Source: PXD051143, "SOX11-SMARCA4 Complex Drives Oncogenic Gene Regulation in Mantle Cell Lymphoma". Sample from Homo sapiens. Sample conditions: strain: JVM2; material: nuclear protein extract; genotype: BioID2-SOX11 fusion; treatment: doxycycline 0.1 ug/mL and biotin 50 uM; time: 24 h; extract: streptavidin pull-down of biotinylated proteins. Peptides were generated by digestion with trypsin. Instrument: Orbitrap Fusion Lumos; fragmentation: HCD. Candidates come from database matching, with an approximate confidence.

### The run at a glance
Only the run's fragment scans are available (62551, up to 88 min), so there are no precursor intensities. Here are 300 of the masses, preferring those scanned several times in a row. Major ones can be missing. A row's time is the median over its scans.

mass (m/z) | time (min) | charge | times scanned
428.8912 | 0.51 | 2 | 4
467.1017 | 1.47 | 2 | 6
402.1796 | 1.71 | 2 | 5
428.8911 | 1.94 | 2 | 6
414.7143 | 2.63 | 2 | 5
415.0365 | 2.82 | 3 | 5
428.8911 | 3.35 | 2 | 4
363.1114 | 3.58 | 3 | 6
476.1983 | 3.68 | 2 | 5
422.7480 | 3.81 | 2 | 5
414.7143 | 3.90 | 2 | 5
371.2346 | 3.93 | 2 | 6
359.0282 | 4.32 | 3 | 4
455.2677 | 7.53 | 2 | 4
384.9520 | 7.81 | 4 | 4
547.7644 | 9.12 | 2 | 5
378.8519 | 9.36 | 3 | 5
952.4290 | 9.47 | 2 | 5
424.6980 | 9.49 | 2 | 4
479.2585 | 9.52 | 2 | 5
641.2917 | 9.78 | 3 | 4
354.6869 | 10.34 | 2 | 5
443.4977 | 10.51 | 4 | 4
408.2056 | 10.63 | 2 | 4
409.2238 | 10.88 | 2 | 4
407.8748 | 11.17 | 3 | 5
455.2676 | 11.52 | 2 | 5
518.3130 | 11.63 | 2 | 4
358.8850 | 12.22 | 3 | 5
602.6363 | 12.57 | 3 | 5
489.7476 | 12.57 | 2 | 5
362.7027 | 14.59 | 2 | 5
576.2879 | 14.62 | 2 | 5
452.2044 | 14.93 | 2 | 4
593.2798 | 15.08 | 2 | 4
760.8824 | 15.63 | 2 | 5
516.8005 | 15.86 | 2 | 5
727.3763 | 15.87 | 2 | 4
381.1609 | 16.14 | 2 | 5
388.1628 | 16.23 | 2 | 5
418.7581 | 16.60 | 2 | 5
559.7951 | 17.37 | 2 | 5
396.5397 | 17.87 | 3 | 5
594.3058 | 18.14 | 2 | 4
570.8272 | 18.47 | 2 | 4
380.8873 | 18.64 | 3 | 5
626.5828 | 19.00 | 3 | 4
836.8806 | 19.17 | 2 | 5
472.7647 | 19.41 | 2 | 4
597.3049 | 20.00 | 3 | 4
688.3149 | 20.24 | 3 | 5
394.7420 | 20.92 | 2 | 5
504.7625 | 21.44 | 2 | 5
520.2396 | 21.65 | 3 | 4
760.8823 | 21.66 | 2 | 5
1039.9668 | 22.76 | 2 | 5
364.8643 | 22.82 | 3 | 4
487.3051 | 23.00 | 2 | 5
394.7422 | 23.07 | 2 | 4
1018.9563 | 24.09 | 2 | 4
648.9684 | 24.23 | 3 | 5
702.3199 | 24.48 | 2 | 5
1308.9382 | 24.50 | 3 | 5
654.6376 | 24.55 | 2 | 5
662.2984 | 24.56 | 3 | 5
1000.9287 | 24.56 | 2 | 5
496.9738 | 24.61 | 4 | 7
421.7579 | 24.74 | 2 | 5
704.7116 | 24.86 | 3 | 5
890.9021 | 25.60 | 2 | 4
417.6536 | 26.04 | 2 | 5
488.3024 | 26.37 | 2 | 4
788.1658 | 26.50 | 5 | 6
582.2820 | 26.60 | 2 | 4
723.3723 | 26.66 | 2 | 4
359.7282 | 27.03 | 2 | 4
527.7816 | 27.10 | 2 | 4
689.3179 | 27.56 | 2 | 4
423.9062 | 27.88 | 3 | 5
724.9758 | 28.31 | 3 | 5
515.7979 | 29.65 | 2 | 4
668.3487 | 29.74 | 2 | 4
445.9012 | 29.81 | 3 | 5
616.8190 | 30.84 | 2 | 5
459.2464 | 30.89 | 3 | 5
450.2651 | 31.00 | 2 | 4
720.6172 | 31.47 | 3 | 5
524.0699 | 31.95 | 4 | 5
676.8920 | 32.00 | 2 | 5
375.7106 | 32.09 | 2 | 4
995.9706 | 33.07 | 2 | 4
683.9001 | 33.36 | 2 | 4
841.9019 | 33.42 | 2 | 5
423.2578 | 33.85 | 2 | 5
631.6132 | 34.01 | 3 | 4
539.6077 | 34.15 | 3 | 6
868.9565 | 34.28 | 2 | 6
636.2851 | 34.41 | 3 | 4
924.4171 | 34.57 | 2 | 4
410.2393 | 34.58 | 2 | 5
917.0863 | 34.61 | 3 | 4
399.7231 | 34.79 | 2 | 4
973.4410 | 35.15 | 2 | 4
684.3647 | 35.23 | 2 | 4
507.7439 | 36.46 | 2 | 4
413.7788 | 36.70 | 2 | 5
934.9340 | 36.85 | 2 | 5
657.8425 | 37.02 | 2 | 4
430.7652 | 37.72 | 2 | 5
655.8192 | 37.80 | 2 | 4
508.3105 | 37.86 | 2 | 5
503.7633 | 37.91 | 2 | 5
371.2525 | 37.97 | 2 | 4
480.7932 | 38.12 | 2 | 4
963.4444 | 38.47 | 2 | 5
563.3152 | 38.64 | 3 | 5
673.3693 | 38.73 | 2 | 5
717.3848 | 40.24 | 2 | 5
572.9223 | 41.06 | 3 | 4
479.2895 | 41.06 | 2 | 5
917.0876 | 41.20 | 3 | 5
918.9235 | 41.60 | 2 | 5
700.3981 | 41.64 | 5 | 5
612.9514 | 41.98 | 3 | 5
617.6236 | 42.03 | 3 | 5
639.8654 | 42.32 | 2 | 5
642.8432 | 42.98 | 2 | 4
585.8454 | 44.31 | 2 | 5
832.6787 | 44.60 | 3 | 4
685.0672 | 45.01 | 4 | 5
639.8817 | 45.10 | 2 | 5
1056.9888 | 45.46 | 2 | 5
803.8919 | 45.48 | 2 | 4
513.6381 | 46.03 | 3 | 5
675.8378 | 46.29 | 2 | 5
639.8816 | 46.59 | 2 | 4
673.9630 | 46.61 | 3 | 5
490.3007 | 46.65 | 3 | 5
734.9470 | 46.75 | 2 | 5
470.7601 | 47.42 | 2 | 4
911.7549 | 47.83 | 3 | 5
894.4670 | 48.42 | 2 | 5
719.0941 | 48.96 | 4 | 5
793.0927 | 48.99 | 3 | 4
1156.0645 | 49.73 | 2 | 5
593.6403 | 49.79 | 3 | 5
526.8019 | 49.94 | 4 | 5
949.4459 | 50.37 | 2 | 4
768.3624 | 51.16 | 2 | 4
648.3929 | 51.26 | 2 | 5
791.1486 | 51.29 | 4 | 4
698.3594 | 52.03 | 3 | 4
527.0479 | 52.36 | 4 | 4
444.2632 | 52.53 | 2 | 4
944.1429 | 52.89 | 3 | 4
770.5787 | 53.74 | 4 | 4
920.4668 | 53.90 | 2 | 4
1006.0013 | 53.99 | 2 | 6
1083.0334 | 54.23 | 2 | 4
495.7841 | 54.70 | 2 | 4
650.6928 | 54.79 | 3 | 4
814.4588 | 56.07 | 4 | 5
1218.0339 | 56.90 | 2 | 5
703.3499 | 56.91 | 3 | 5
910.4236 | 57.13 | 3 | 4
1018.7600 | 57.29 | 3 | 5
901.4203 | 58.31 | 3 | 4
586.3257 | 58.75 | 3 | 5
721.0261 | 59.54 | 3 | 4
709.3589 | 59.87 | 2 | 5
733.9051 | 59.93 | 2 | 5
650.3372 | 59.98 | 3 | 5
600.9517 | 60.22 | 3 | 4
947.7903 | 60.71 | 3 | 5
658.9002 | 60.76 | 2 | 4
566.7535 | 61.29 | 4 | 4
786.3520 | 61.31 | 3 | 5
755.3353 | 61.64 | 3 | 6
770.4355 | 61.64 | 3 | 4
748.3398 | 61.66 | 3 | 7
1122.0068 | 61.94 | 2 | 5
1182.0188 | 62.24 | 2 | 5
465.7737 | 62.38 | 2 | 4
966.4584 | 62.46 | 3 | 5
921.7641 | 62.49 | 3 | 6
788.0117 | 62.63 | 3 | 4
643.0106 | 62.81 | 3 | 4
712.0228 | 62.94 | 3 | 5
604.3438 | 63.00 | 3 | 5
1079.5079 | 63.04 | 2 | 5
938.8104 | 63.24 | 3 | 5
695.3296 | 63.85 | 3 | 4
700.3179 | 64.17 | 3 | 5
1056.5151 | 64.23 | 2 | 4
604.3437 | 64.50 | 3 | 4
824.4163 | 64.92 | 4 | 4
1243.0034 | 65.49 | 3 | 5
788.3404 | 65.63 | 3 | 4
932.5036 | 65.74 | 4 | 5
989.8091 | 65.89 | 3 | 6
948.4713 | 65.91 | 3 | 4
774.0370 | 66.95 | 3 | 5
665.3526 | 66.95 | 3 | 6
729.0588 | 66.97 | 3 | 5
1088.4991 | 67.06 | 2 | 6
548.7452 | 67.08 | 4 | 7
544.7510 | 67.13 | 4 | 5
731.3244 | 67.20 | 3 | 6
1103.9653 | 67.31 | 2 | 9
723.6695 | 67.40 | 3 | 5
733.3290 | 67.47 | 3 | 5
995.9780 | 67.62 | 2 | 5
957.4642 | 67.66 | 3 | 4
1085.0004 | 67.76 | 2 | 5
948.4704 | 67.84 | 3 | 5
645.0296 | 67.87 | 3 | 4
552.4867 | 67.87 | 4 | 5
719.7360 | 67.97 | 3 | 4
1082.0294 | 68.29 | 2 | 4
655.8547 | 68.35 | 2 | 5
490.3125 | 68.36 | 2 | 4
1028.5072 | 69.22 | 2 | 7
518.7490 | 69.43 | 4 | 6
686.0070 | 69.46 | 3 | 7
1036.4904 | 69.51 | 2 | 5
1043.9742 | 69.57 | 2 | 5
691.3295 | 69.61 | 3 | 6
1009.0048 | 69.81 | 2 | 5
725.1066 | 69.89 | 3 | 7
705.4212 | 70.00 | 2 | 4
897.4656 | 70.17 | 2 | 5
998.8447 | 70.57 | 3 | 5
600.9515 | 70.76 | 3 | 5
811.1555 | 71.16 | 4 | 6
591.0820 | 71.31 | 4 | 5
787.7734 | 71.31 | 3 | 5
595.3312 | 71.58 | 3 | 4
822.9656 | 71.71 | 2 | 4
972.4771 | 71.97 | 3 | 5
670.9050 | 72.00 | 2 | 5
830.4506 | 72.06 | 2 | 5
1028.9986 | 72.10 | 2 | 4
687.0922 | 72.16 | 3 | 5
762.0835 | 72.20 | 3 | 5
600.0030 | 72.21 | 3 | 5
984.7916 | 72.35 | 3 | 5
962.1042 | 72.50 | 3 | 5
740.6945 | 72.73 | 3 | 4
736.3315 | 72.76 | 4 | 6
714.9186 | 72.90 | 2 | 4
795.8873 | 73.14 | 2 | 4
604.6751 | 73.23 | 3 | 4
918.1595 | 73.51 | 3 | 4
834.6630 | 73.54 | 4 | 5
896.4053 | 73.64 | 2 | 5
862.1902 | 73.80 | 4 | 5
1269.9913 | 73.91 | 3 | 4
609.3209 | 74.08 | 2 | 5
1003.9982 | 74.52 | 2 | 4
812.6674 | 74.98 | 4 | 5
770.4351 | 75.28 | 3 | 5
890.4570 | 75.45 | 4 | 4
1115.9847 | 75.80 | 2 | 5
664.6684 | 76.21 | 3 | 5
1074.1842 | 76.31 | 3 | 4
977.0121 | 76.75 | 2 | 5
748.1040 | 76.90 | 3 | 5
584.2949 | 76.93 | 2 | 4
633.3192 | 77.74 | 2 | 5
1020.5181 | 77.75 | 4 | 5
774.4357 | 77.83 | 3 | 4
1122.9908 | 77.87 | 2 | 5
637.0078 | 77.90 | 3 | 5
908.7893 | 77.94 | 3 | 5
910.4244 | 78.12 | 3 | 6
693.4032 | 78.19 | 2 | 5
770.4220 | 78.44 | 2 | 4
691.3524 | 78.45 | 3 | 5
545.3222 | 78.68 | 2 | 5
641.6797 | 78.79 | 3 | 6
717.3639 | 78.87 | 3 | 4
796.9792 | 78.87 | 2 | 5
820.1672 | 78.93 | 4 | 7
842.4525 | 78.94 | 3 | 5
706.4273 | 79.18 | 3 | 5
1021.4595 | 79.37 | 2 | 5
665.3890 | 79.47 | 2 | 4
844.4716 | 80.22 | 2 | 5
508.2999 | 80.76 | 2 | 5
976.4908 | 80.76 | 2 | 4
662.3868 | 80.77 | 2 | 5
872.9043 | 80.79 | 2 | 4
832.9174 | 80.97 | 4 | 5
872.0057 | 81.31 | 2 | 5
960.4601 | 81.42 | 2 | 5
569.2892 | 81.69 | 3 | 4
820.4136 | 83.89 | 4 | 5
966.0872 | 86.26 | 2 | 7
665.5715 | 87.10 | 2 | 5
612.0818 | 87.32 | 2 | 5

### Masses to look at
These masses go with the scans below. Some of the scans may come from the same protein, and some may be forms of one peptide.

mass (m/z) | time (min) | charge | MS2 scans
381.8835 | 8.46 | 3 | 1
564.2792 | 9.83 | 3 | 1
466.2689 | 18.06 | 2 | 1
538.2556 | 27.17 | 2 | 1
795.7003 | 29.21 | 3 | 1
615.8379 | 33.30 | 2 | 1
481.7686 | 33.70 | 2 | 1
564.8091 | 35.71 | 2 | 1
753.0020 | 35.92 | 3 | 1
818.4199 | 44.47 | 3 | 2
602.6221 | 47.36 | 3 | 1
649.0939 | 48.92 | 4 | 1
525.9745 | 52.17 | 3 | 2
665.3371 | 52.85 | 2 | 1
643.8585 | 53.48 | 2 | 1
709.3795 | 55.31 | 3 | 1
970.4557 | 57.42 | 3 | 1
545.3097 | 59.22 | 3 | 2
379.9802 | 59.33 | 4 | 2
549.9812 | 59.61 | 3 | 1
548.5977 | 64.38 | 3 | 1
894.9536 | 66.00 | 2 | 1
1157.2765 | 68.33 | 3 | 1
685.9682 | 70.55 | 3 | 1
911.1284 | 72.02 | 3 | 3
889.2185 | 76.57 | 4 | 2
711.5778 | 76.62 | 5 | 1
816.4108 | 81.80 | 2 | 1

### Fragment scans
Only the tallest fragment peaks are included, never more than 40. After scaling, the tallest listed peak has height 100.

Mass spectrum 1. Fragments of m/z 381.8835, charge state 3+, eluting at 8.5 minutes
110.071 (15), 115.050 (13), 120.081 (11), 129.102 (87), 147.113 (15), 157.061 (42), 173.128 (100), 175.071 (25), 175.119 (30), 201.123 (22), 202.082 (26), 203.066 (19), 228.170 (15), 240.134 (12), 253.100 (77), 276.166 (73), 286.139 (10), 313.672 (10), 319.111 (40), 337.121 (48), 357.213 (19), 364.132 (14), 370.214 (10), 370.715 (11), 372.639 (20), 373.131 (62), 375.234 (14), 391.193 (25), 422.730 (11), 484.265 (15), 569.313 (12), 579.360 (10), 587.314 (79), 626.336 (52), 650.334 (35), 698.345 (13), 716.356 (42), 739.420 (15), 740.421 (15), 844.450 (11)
Call: TVVKEPVDTR
Probability correct: 99%
Source protein: Histone-lysine N-methyltransferase SETD2 (SETD2, Q9BYW2)
What each peak is:
a2	173.128
y1	175.119
b2	201.123
y2	276.166
int(VKE)	357.213
y3	391.193
y7²⁺	422.730
y5	587.314
y6-H2O	698.345
y6	716.356
y7	844.450
Probable second peptide in the scan: SDSNLGGHSIR [z=3] - b2 203.066, y3 375.234, y5 569.313, y6 626.336, y7 739.420

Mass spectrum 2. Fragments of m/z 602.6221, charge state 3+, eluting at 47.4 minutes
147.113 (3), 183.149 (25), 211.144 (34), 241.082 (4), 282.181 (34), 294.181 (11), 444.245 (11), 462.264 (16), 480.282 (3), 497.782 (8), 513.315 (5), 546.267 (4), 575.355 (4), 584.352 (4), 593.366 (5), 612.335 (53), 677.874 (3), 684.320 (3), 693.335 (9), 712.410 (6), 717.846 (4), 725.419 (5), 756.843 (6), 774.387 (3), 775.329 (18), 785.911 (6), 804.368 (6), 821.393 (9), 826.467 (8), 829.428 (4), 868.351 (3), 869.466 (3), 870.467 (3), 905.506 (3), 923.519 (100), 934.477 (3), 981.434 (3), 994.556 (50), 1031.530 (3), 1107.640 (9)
Call: [Acetyl]-SELKDC[Carbamidomethyl]PLQFHDFK
Probability correct: 99%
Source protein: Transcriptional adapter 3 (TADA3, O75528)
What each peak is:
y1	147.113
b2-H2O	241.082
y2	294.181
y4	546.267
y5	693.335
y11²⁺	717.846
b12²⁺	756.843
y12²⁺	774.387
b6	775.329
y6-NH3	804.368
y6	821.393
y7	934.477
y8	1031.530
Probable second peptide in the scan: SC[Carbamidomethyl]KDETFLLQAPLQR [z=3] - y4 513.315, y5 584.352, y6 712.410, b7 868.351, b8 981.434

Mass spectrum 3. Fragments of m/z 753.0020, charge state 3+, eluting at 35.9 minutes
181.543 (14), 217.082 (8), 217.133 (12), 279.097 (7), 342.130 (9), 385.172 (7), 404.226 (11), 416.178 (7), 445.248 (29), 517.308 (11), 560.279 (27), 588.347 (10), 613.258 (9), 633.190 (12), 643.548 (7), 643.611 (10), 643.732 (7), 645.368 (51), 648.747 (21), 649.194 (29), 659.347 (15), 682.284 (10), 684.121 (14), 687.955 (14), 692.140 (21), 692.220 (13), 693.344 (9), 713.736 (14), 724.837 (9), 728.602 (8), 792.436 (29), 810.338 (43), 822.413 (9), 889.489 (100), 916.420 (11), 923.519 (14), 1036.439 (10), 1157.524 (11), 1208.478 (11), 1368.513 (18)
Call: SEAQHEQPEDGC[Carbamidomethyl]PFGALTQR
Probability correct: 99%
Source protein: Transcriptional adapter 3 (TADA3, O75528)
What each peak is:
b2	217.082
int(PED)	342.130
y3	404.226
b4	416.178
y8²⁺	445.248
y4	517.308
y5	588.347
y6	645.368
b6	682.284
y7	792.436
b7	810.338
y8	889.489
b9	1036.439
b11	1208.478
b12	1368.513

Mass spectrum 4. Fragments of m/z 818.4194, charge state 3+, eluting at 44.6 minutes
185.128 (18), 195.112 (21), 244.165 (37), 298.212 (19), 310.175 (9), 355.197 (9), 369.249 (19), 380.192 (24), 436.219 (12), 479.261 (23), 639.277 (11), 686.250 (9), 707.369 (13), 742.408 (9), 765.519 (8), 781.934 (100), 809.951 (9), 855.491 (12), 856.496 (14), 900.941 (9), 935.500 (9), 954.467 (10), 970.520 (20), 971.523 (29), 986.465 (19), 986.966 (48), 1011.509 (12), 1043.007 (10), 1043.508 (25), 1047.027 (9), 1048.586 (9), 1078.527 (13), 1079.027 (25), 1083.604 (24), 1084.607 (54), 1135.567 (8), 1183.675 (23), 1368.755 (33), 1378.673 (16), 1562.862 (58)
Call: LAIALGDAVNHPTPM[Oxidation]AAAANEVYK
Probability correct: 90%
Source protein: Cytokine-like nuclear factor N-PAC (GLYR1, Q49A26)
What each peak is:
b2	185.128
b3	298.212
y2	310.175
b4	369.249
y19-CH4SO²⁺	954.467
y19²⁺	986.465
y20²⁺	1043.007
y21²⁺	1078.527
y21²⁺+i	1079.027
y13	1378.673

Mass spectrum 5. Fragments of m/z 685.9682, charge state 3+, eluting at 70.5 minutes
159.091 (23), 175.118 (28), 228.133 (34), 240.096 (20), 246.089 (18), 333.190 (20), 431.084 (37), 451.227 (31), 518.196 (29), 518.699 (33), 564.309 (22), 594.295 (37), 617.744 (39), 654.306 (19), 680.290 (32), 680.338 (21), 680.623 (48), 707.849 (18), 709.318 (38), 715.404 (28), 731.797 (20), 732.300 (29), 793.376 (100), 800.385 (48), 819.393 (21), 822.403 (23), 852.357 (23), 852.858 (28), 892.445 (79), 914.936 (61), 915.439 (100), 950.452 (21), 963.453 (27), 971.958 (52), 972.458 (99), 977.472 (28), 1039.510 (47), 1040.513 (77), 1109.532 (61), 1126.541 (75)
Call: unknown

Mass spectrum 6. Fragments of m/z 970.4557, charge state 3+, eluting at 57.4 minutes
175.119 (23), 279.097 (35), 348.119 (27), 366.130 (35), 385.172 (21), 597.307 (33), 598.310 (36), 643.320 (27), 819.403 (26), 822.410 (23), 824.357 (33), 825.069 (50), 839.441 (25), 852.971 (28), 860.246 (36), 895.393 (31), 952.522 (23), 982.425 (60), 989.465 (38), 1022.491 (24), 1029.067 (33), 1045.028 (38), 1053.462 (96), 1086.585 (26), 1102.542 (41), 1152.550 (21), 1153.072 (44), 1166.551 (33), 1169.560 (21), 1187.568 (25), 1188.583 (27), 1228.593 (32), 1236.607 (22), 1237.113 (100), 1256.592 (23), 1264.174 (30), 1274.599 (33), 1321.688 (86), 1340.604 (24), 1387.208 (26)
Call: GHTDNITSLTFSPDSGLIASASM[Oxidation]DNSVR
Probability correct: 90%
Source protein: TAF5-like RNA polymerase II p300/CBP-associated factor-associated factor 65 kDa subunit 5L (TAF5L, O75529)
What each peak is:
y1	175.119
y7	824.357
y8	895.393
y9	982.425
y10-CH4SO	989.465
b10-H2O	1022.491
y10	1053.462
y11-CH4SO	1102.542
y11	1166.551
b11-H2O	1169.560
b11	1187.568
b12-H2O	1256.592
b12	1274.599

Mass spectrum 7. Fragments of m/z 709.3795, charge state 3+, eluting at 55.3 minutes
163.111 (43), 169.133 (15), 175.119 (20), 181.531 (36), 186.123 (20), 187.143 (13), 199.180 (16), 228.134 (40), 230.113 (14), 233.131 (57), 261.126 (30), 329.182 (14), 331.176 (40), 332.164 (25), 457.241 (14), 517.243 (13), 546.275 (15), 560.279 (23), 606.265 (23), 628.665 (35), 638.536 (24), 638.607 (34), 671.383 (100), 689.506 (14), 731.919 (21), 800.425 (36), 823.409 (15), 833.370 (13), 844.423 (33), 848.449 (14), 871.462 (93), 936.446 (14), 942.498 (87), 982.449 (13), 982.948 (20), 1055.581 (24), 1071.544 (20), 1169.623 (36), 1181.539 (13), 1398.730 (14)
Call: M[Oxidation]IAGQVLDINLAAEPK[Carboxymethyl]VNR
Probability correct: 70%
Source protein: Heterogeneous nuclear ribonucleoproteins C1/C2 (HNRNPC, P07910), if the peptide is right
What each peak is:
y1	175.119
int(QV)	228.134
a2	233.131
b2	261.126
b3	332.164
b5	517.243
y5	671.383
y6	800.425
b8	844.423
y7	871.462
y8	942.498
y9	1055.581
b10	1071.544
y10	1169.623

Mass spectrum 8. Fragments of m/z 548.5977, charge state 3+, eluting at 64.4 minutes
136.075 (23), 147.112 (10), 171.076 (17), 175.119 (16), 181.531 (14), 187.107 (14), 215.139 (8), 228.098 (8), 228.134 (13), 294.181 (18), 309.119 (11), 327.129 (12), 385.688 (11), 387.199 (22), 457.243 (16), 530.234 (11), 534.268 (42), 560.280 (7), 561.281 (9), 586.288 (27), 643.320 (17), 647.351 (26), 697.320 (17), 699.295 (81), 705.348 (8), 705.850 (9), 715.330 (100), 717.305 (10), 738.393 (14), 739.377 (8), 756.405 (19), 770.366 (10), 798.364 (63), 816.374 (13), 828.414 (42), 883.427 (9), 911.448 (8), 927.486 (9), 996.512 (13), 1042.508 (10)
Call: ESQAK[Carboxymethyl]DVIEEYFK
Probability correct: 75%
Source protein: Small ribosomal subunit protein eS12 (RPS12, P25398), if the peptide is right
What each peak is:
Imm-Y	136.075
y1	147.112
y2	294.181
b3-H2O	327.129
y3	457.243
y4	586.288
y5-H2O	697.320
b6-H2O	699.295
y11-H2O²⁺	705.348
y11-H2O²⁺+i	705.850
y5	715.330
b6	717.305
b7-H2O	798.364
b7	816.374
y6	828.414
b8-H2O	911.448
y7	927.486
y8	1042.508

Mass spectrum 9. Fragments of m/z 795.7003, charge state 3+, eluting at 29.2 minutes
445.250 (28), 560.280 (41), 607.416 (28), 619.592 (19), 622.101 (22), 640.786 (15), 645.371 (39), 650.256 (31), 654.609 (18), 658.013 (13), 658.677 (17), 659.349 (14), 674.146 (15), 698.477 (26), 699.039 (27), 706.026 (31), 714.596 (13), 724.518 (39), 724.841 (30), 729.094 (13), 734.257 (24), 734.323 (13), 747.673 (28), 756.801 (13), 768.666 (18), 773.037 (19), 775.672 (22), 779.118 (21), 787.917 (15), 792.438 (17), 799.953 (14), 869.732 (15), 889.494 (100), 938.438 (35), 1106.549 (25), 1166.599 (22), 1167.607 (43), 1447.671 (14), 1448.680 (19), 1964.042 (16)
Against scan 3, the neutral mass is about 128.09 Da heavier. The peaks in common include that scan's y6, y7, y8 and y8²⁺. Moved by the same mass: scan 3's b7 to 938.438 (b8 here).
Call: KSEAQHEQPEDGC[Carbamidomethyl]PFGALTQR
Probability correct: 90%
Source protein: Transcriptional adapter 3 (TADA3, O75528)
What each peak is:
y8²⁺	445.250
y6	645.371
y7	792.438
y8	889.494
b8	938.438
y10	1106.549
y13	1447.671
y13+i	1448.680

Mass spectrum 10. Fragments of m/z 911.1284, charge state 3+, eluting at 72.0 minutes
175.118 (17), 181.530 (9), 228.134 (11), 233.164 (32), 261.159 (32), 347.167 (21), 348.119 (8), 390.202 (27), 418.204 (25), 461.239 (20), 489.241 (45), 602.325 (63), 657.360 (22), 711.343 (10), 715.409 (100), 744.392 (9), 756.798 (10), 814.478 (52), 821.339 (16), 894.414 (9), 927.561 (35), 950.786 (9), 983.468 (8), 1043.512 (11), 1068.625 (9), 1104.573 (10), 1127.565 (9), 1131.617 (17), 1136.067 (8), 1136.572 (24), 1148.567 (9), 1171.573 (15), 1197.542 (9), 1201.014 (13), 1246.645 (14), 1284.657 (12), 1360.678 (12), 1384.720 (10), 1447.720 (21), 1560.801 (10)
Call: FLEAPVSGNQQLSNDGM[Oxidation]LVILAAGDR
Probability correct: 99%
Source protein: Cytokine-like nuclear factor N-PAC (GLYR1, Q49A26)
What each peak is:
y1	175.118
a2	233.164
b2	261.159
y3	347.167
b3	390.202
y4	418.204
b4	461.239
y5	489.241
y6	602.325
b6	657.360
y7	715.409
b7	744.392
y8	814.478
y9	927.561
b10	1043.512
y22-NH3²⁺	1127.565
y11	1131.617
y22²⁺	1136.067
b11	1171.573
y12	1246.645
b12	1284.657
y13	1360.678
y14	1447.720
y15	1560.801

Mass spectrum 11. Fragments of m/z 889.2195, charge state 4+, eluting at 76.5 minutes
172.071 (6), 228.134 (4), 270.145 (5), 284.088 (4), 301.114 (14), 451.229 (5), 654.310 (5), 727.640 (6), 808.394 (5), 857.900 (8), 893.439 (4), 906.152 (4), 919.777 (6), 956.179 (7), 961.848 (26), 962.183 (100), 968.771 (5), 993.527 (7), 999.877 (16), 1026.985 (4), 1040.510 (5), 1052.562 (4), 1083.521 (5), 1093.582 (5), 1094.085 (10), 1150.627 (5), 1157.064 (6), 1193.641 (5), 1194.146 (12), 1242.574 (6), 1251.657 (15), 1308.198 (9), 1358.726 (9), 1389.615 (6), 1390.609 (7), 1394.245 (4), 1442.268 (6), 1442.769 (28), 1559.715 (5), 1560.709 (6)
Call: GNEVSALPATLDSLSIHQLAAQGELDQLKEHLR
Probability correct: 60%
Source protein: DNA-binding protein RFXANK (RFXANK, O14593), if the peptide is right
What each peak is:
b2	172.071
y5³⁺	228.134
int(PAT)	270.145
b3-NH3	284.088
b3	301.114
b7-NH3	654.310
y26³⁺	961.848
y17²⁺	993.527
y19²⁺	1093.582
y19²⁺+i	1094.085
y21²⁺	1193.641
y21²⁺+i	1194.146
y26²⁺	1442.268

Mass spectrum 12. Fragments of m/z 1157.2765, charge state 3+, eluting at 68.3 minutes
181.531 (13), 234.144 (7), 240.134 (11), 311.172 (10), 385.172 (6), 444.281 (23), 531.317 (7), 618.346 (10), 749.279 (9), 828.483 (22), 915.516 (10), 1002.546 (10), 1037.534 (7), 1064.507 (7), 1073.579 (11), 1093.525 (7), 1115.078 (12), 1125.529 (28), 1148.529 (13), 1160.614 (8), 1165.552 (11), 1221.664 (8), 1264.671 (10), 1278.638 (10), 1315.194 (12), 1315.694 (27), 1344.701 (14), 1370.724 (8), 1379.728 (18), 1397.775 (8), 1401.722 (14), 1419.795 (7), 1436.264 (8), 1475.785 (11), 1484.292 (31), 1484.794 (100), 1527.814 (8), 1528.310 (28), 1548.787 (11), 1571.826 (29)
Call: GISASSPLQTSLVRPAGLADFGPSSASSPLSSPLSK
Probability correct: 99%
Source protein: Chromatin-remodeling ATPase INO80 (INO80, Q9ULG1)
What each peak is:
y2	234.144
b3-H2O	240.134
b4-H2O	311.172
y4	444.281
y5	531.317
y6	618.346
y8	828.483
y9	915.516
y10	1002.546
y11	1073.579
y23²⁺	1115.078
y12	1160.614
y26²⁺	1264.671
y27²⁺	1315.194
y27²⁺+i	1315.694
y14	1344.701
b14	1397.775
y15	1401.722
y30-NH3²⁺	1475.785
y30²⁺	1484.292
y30²⁺+i	1484.794
y31²⁺	1527.814
y16	1548.787

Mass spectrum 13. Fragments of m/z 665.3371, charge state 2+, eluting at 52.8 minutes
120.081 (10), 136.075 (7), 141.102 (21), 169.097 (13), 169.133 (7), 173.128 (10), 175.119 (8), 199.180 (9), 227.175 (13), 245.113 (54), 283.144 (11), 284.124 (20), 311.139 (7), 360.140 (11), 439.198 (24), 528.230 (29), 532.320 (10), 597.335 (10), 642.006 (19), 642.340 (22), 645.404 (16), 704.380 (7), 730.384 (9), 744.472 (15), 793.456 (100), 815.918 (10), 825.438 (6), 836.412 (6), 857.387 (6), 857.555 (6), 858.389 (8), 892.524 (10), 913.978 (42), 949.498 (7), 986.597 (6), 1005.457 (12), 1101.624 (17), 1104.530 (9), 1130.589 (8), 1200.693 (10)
Call: LFQSNLVPADPE
Probability correct: 90%
Source protein: DNA-binding protein RFXANK (RFXANK, O14593)
What each peak is:
Imm-F	120.081
y2	245.113
y3	360.140
y5	528.230
y8-H2O	836.412

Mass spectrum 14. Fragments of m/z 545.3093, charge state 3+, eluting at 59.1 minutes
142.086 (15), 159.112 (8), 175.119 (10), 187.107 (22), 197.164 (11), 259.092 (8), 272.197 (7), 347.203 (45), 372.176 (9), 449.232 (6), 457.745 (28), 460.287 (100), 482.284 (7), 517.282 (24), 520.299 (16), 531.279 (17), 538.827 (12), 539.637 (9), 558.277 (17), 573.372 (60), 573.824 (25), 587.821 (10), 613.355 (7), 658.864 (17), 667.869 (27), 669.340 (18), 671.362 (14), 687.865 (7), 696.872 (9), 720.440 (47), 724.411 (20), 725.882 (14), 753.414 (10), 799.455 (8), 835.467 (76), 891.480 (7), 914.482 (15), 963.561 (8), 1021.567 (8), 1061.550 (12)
Call: K[Carboxymethyl]IEEIKDFLLTAR
Probability correct: 75%
Source protein: Large ribosomal subunit protein eL38 (RPL38, P63173), if the peptide is right
What each peak is:
b2-NH3²⁺	142.086
a1	159.112
y1	175.119
int(EE)	259.092
a2	272.197
y3	347.203
int(IEE)	372.176
b7-NH3²⁺	449.232
b7²⁺	457.745
y4	460.287
y8²⁺	482.284
b8²⁺	531.279
y9²⁺	538.827
parent-NH3³⁺	539.637
b4	558.277
y5	573.372
b9²⁺	587.821
y11-H2O²⁺	658.864
y11²⁺	667.869
b5	671.362
y6	720.440
y12²⁺	724.411
b6	799.455
y7	835.467
b7	914.482
y8	963.561
b8	1061.550

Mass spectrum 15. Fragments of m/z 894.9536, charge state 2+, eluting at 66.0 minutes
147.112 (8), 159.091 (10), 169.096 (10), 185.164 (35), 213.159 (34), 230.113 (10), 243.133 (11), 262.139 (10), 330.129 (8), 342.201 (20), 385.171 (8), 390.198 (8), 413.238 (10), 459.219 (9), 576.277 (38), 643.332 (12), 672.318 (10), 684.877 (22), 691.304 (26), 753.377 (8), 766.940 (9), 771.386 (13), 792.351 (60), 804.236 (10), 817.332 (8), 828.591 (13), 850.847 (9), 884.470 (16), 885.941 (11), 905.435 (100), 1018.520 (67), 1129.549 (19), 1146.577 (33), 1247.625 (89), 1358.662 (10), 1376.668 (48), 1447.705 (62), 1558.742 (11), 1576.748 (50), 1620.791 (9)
Call: VLEAETQILTDWQDK
Probability correct: 99%
Source protein: Transcriptional adapter 3 (TADA3, O75528)
What each peak is:
y1	147.112
Imm-W	159.091
a2	185.164
b2	213.159
int(TQ)	230.113
int(LE)	243.133
y2	262.139
int(EAE)	330.129
b3	342.201
y3	390.198
b4	413.238
y4	576.277
b6	643.332
y5	691.304
b7-H2O	753.377
b7	771.386
y6	792.351
b8	884.470
parent-H2O²⁺	885.941
y7	905.435
y8	1018.520
y9-NH3	1129.549
y9	1146.577
y10	1247.625
y11-H2O	1358.662
y11	1376.668
y12	1447.705
y13-H2O	1558.742
y13	1576.748

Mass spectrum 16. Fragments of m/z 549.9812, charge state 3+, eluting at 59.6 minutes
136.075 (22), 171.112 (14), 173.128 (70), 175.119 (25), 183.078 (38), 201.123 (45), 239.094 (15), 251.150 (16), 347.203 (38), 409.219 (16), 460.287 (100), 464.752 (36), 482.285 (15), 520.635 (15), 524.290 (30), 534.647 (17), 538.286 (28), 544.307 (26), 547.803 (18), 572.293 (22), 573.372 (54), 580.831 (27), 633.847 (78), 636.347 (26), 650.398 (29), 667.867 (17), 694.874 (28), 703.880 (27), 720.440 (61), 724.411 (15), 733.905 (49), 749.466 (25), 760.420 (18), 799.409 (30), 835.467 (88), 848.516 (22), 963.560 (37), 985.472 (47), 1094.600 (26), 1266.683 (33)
Call: K[Lactyl]IEEIKDFLLTAR
Probability correct: 75%
Source protein: Large ribosomal subunit protein eL38 (RPL38, P63173), if the peptide is right
What each peak is:
a1	173.128
y1	175.119
y3	347.203
y4	460.287
b7²⁺	464.752
y8²⁺	482.285
b8²⁺	538.286
parent-NH3³⁺	544.307
b4	572.293
y5	573.372
y11²⁺	667.867
y6	720.440
y12²⁺	724.411
y7	835.467
y8	963.560

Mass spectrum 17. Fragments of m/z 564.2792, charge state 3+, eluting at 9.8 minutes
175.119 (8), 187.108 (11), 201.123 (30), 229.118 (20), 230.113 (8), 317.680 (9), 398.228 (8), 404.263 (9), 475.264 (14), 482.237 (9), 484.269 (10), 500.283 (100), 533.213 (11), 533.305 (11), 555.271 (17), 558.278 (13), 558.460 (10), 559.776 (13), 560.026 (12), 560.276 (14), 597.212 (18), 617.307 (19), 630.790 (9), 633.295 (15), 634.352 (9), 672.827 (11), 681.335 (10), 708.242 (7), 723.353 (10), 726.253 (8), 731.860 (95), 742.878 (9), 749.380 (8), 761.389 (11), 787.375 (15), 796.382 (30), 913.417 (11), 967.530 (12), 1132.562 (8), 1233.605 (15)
Call: VETQTEELKQNESR
Probability correct: 99%
Source protein: Nipped-B-like protein (NIPBL, Q6KC79)
What each peak is:
y1	175.119
a2	201.123
b2	229.118
int(TQ)	230.113
parent-H2O³⁺	558.278
y10²⁺	617.307
y5	633.295
y11-NH3²⁺	672.827
y11²⁺	681.335
y12-NH3²⁺	723.353
y12²⁺	731.860
y6	761.389
y13-H2O²⁺	787.375
y13²⁺	796.382
b8-NH3	913.417
y9	1132.562
y10	1233.605

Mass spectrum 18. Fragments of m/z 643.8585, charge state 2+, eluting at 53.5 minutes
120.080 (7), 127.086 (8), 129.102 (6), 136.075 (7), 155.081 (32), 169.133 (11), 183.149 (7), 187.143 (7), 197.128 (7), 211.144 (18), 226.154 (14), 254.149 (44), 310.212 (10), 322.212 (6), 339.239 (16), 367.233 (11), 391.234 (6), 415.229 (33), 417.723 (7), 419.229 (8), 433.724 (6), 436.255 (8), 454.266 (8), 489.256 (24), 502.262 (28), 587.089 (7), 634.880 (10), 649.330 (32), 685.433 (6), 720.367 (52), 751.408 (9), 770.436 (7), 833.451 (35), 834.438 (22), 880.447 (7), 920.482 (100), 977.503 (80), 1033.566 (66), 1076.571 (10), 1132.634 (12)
Call: GPVLSLAFSPNGK
Probability correct: 99%
Source protein: TAF5-like RNA polymerase II p300/CBP-associated factor-associated factor 65 kDa subunit 5L (TAF5L, O75529)
What each peak is:
Imm-F	120.080
a2	127.086
y1-H2O	129.102
b2	155.081
int(PV-CO)	169.133
int(PV)	197.128
a3	226.154
b3	254.149
int(PVL)	310.212
a4	339.239
b4	367.233
y4	415.229
int(SLAF)	419.229
b5-H2O	436.255
b5	454.266
y5	502.262
y6	649.330
y7	720.367
y8	833.451
y9	920.482
y10	1033.566
y11	1132.634

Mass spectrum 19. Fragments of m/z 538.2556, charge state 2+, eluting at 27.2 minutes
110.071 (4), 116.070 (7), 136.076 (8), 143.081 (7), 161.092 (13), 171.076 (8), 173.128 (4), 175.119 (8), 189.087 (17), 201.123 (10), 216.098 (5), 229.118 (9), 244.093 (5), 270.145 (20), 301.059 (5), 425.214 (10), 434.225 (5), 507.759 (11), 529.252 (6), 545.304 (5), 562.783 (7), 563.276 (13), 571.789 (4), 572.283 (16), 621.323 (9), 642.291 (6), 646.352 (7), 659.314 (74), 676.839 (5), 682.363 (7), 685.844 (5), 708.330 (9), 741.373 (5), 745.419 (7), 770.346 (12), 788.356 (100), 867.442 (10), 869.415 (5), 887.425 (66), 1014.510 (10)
Call: STVESFYSR
Probability correct: 99%
Source protein: TAF5-like RNA polymerase II p300/CBP-associated factor-associated factor 65 kDa subunit 5L (TAF5L, O75529)
What each peak is:
Imm-Y	136.076
a2	161.092
b2-H2O	171.076
int(TV-CO)	173.128
y1	175.119
b2	189.087
int(TV)	201.123
int(VE)	229.118
b3-H2O	270.145
y3	425.214
parent-H2O²⁺	529.252
y4	572.283
y5-NH3	642.291
y5	659.314
y6-H2O	770.346
y6	788.356
y7-H2O	869.415
y7	887.425

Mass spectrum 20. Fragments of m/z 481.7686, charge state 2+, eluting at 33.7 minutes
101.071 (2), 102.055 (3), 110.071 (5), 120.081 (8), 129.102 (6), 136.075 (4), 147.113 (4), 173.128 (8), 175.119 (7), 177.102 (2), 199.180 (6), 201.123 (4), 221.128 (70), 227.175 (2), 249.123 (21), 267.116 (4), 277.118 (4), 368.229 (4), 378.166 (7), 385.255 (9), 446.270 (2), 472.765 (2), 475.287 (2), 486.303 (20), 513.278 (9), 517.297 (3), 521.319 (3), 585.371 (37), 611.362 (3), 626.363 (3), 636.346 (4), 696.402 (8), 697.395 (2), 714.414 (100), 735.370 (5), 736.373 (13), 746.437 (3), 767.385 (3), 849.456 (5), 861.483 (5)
Call: TFEVTPIR
Probability correct: 99%
Source protein: Delta(14)-sterol reductase LBR (LBR, Q14739)
What each peak is:
Imm-E	102.055
Imm-F	120.081
int(VT-CO)	173.128
y1	175.119
int(VT)	201.123
a2	221.128
b2	249.123
int(FE)	277.118
y3-NH3	368.229
b3	378.166
y3	385.255
parent-H2O²⁺	472.765
y4	486.303
y5	585.371
y6-H2O	696.402
y6	714.414
y7	861.483

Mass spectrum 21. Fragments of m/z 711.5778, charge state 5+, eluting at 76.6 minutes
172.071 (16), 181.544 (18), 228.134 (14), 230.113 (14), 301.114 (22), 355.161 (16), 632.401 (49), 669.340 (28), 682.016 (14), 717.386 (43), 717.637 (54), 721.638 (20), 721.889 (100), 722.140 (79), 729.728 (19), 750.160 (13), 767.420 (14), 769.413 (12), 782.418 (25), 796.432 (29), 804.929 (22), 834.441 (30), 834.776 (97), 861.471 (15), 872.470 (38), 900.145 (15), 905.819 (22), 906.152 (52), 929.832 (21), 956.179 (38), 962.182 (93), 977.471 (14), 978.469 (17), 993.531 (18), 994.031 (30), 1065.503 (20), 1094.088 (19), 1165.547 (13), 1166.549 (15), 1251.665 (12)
Call: GNEVSALPATLDSLSIHQLAAQGELDQLKEHLR
Probability correct: 60%
Source protein: DNA-binding protein RFXANK (RFXANK, O14593), if the peptide is right
What each peak is:
b2	172.071
b3	301.114
y22³⁺	834.441
y24³⁺	905.819
y24³⁺+i	906.152
y17²⁺	993.531
y17²⁺+i	994.031

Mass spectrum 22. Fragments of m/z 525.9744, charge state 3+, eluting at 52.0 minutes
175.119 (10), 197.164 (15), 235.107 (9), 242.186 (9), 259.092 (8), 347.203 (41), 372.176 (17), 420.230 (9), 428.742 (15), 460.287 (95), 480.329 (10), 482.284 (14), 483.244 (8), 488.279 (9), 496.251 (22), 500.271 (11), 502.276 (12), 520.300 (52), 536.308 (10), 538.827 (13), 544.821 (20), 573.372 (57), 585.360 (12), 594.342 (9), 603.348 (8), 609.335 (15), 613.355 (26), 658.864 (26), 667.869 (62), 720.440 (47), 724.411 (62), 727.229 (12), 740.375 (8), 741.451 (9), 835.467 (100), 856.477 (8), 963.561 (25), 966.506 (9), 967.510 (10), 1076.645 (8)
Call: KIEEIKDFLLTAR
Probability correct: 99%
Source protein: Large ribosomal subunit protein eL38 (RPL38, P63173)
What each peak is:
y1	175.119
b2	242.186
int(EE)	259.092
y3	347.203
int(IEE)	372.176
b7-NH3²⁺	420.230
b7²⁺	428.742
y4	460.287
y8²⁺	482.284
b4-NH3	483.244
b4	500.271
b8²⁺	502.276
parent-NH3³⁺	520.300
y9²⁺	538.827
y5	573.372
a5	585.360
y10-H2O²⁺	594.342
y10²⁺	603.348
b5	613.355
y11-H2O²⁺	658.864
y11²⁺	667.869
y6	720.440
y12²⁺	724.411
b6	741.451
y7	835.467
b7	856.477
y8	963.561
y9	1076.645
Probable second peptide in the scan: IRPLPEEMLSYAR [z=3] - b4 480.329, y4 496.251, y5 609.335, y6 740.375, b8 966.506

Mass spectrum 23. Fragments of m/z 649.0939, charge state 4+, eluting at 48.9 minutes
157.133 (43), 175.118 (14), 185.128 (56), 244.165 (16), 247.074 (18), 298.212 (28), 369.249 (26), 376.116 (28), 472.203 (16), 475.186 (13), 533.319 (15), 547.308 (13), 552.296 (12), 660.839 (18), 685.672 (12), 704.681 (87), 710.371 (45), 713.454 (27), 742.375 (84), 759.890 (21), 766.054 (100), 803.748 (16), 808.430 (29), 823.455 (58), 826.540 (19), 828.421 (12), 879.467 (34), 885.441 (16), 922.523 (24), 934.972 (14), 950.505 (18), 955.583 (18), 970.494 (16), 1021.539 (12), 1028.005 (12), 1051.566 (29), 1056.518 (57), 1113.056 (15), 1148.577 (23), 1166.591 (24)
Compared with scan 4, this peptide measures about 140.11 Da heavier. The peaks in common include that scan's b2, b3 and b4. Moved by the same mass, divided by the ion's charge: scan 4's y19²⁺ to 1056.518 (y20²⁺ here), y20²⁺ to 1113.056 (y21²⁺ here), y21²⁺ to 1148.577 (y22²⁺ here).
Call: LAIALGDAVNHPTPMAAAANEVYKR
Probability correct: 99%
Source protein: Cytokine-like nuclear factor N-PAC (GLYR1, Q49A26)
What each peak is:
a2	157.133
y1	175.118
b2	185.128
b3	298.212
b4	369.249
y12²⁺	660.839
y19³⁺	685.672
y20³⁺	704.681
y21³⁺	742.375
y14²⁺	759.890
y22³⁺	766.054
y23³⁺	803.748
y6	808.430
y15²⁺	828.421
y7	879.467
y16²⁺	885.441
y17²⁺	934.972
y8	950.505
y18²⁺	970.494
y9	1021.539
y19²⁺	1028.005
y20²⁺	1056.518
y21²⁺	1113.056
y22²⁺	1148.577
Probable second peptide in the scan: MDEVLYSIAEK [z=2] - b2 247.074, b3 376.116, b4 475.186, y5 547.308, y6 710.371, y7 823.455, y8 922.523, y9 1051.566, y10 1166.591

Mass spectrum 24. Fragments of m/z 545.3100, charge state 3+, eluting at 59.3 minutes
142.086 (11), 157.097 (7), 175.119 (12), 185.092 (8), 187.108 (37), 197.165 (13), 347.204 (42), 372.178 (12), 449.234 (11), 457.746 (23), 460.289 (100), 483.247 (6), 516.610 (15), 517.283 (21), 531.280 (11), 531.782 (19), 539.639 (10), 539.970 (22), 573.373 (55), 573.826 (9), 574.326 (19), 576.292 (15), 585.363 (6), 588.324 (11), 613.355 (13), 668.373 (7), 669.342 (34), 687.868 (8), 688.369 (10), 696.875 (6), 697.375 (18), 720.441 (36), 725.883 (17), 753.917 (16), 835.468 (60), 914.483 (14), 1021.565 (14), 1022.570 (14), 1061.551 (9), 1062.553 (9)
Relative to scan 22, this peptide measures about 58.01 Da heavier. Recurring here: that scan's b5, y1, y3, y4, y5, y6 and y7. Moved by the same mass, divided by the ion's charge: that scan's b7 to 914.483, b7²⁺ to 457.746, b8²⁺ to 531.280, y8 to 1021.565, y11²⁺ to 696.875.
Call: KIEEIK[Carboxymethyl]DFLLTAR
Probability correct: 75%
Source protein: Large ribosomal subunit protein eL38 (RPL38, P63173), if the peptide is right
What each peak is:
y1	175.119
y3	347.204
int(IEE)	372.178
b7-NH3²⁺	449.234
b7²⁺	457.746
y4	460.289
b4-NH3	483.247
b8²⁺	531.280
parent-NH3³⁺	539.639
y5	573.373
a5	585.363
b5	613.355
y11-H2O²⁺	687.868
y11-H2O²⁺+i	688.369
y11²⁺	696.875
y6	720.441
y7	835.468
b7	914.483
y8	1021.565
y8+i	1022.570
b8	1061.551
b8+i	1062.553

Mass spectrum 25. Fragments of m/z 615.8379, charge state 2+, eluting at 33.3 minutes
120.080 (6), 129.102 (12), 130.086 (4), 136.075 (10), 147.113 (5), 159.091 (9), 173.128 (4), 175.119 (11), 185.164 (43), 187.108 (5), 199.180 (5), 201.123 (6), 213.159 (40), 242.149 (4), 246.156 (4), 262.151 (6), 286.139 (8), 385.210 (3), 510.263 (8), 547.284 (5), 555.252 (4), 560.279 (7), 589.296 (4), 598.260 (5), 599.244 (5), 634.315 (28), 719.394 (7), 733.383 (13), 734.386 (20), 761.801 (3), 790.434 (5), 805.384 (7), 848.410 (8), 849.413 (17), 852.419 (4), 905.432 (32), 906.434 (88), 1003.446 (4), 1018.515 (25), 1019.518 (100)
Call: VLLGDVSTEAAR
Probability correct: 99%
Source protein: Structure-specific endonuclease subunit SLX4 (SLX4, Q8IY92)
What each peak is:
y1	175.119
a2	185.164
b2	213.159
y2	246.156
int(LGD)	286.139
int(LGDV)	385.210
y5	547.284
y6	634.315
y7	733.383
y8	848.410
y9	905.432
y10	1018.515

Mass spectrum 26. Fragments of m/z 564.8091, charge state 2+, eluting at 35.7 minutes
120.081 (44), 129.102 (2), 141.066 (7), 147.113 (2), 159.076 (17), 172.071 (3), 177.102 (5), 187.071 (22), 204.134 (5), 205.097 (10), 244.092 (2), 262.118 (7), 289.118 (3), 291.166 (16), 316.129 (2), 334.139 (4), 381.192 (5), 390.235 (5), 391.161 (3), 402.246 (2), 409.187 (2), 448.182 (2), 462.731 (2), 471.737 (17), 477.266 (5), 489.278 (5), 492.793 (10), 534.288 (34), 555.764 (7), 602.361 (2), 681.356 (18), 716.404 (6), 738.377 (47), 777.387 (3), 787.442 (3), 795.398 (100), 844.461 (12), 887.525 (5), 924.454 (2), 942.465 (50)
Call: GNLGANLSGLGR
Probability correct: 90%
Source protein: Nuclear factor related to kappa-B-binding protein (NFRKB, Q6P4R8)
What each peak is:
b2	172.071
y4	402.246
y5	489.278
y6	602.361
y7	716.404
y8	787.442
y9	844.461

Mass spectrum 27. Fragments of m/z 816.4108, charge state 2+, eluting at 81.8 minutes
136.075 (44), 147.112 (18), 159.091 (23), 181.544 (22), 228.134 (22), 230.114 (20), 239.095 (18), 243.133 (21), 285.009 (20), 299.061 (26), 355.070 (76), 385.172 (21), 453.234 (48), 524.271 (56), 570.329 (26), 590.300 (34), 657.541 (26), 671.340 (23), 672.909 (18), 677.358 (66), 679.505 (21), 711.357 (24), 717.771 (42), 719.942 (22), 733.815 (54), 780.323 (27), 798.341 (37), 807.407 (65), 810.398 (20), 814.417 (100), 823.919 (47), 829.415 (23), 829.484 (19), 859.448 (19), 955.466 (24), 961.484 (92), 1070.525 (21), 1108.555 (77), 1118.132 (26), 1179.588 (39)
Call: [Gln->pyro-Glu]-QVLEAFFHTQSSVR
Probability correct: 90%
Source protein: Nipped-B-like protein (NIPBL, Q6KC79)
What each peak is:
int(TQ)	230.114
int(LE)	243.133
b4	453.234
b5	524.271
y10²⁺	590.300
b6	671.340
y6	677.358
y12²⁺	711.357
parent-H2O²⁺	807.407
y7	814.417
b8	955.466
y8	961.484
y9	1108.555
y10	1179.588

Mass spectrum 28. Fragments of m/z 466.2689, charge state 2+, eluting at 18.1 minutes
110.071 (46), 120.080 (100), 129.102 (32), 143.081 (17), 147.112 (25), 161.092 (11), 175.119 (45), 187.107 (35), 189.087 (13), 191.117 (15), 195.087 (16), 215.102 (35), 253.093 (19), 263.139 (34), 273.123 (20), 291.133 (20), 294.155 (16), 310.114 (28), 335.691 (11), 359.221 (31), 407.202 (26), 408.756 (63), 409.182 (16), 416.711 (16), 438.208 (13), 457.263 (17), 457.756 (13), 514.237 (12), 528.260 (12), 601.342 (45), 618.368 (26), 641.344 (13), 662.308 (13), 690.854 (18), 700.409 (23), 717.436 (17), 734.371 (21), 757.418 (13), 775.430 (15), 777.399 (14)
Call: DVVSSLRR
Probability correct: 98%
Source protein: Suppressor of SWI4 1 homolog (PPAN, Q9NQ55)
What each peak is:
y1	175.119
a2	187.107
b2	215.102
y6²⁺	359.221
y7²⁺	408.756
parent-H2O²⁺	457.263
parent-NH3²⁺	457.756
y5-NH3	601.342
y5	618.368
y6-NH3	700.409
y6	717.436
b7	757.418

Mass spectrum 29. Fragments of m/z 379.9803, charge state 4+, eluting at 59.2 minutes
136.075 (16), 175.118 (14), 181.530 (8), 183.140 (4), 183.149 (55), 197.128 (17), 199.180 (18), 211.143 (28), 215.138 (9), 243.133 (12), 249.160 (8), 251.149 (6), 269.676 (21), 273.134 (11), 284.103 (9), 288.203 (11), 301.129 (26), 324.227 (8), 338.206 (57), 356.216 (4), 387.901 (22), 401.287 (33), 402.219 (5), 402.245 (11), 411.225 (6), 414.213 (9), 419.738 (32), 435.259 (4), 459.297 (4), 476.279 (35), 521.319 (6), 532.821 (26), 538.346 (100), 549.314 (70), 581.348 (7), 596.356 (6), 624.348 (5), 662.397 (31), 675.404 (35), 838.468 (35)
Call: ELLPLIYHHLLR
Probability correct: 99%
Source protein: Treacle protein (TCOF1, Q13428)
What each peak is:
Imm-Y	136.075
y1	175.118
int(LP-CO)	183.149
int(LP)	211.143
a2	215.138
b2	243.133
int(HL)	251.149
y4²⁺	269.676
int(YH-CO)	273.134
y2	288.203
int(YH)	301.129
int(LLP)	324.227
y5²⁺	338.206
b3	356.216
y9³⁺	387.901
y3	401.287
y6-NH3²⁺	411.225
int(IYH)	414.213
y6²⁺	419.738
b4-H2O	435.259
y7²⁺	476.279
y4-NH3	521.319
y8²⁺	532.821
y4	538.346
y9²⁺	581.348
int(PLIYH)	624.348
y5	675.404
y6	838.468

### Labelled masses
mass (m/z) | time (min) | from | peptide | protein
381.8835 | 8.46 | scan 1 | TVVKEPVDTR | SETD2
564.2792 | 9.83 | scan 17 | VETQTEELKQNESR | NIPBL
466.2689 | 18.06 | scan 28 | DVVSSLRR | PPAN
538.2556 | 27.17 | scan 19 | STVESFYSR | TAF5L
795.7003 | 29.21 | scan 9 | KSEAQHEQPEDGC[Carbamidomethyl]PFGALTQR | TADA3
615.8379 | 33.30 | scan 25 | VLLGDVSTEAAR | SLX4
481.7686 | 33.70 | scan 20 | TFEVTPIR | LBR
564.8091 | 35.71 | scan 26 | GNLGANLSGLGR | NFRKB
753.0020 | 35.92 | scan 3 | SEAQHEQPEDGC[Carbamidomethyl]PFGALTQR | TADA3
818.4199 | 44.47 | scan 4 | LAIALGDAVNHPTPM[Oxidation]AAAANEVYK | GLYR1
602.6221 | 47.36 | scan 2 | [Acetyl]-SELKDC[Carbamidomethyl]PLQFHDFK | TADA3
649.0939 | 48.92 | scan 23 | LAIALGDAVNHPTPMAAAANEVYKR | GLYR1
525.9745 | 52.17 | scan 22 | KIEEIKDFLLTAR | RPL38
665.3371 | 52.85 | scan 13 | LFQSNLVPADPE | RFXANK
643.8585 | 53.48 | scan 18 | GPVLSLAFSPNGK | TAF5L
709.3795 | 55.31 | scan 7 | M[Oxidation]IAGQVLDINLAAEPK[Carboxymethyl]VNR (uncertain) | HNRNPC, if the peptide is right
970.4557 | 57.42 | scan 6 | GHTDNITSLTFSPDSGLIASASM[Oxidation]DNSVR | TAF5L
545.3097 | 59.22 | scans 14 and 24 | K[Carboxymethyl]IEEIKDFLLTAR (uncertain) | RPL38, if the peptide is right
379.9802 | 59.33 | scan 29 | ELLPLIYHHLLR | TCOF1
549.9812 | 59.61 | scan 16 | K[Lactyl]IEEIKDFLLTAR (uncertain) | RPL38, if the peptide is right
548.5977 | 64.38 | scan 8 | ESQAK[Carboxymethyl]DVIEEYFK (uncertain) | RPS12, if the peptide is right
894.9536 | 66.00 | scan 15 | VLEAETQILTDWQDK | TADA3
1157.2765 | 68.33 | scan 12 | GISASSPLQTSLVRPAGLADFGPSSASSPLSSPLSK | INO80
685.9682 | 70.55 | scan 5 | unknown | -
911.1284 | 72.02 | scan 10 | FLEAPVSGNQQLSNDGM[Oxidation]LVILAAGDR | GLYR1
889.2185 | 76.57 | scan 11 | GNEVSALPATLDSLSIHQLAAQGELDQLKEHLR (uncertain) | RFXANK, if the peptide is right
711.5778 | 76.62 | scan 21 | GNEVSALPATLDSLSIHQLAAQGELDQLKEHLR (uncertain) | RFXANK, if the peptide is right
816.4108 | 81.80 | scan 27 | [Gln->pyro-Glu]-QVLEAFFHTQSSVR | NIPBL

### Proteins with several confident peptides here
- Scans 2, 3, 9 and 15: 4 peptides of Transcriptional adapter 3 (TADA3, O75528). These scans cover residues 2-15, 63-77 and 243-263 of its 432 residues.
- Scans 4, 10 and 23: 3 peptides of Cytokine-like nuclear factor N-PAC (GLYR1, Q49A26). These scans cover residues 382-407 and 509-533 of its 553 residues.
- Scans 6, 18 and 19: 3 peptides of TAF5-like RNA polymerase II p300/CBP-associated factor-associated factor 65 kDa subunit 5L (TAF5L, O75529). These scans cover residues 114-122, 469-481 and 508-535 of its 589 residues.
- Scans 17 and 27: 2 peptides of Nipped-B-like protein (NIPBL, Q6KC79). These scans cover residues 644-657 and 2285-2298 of its 2804 residues.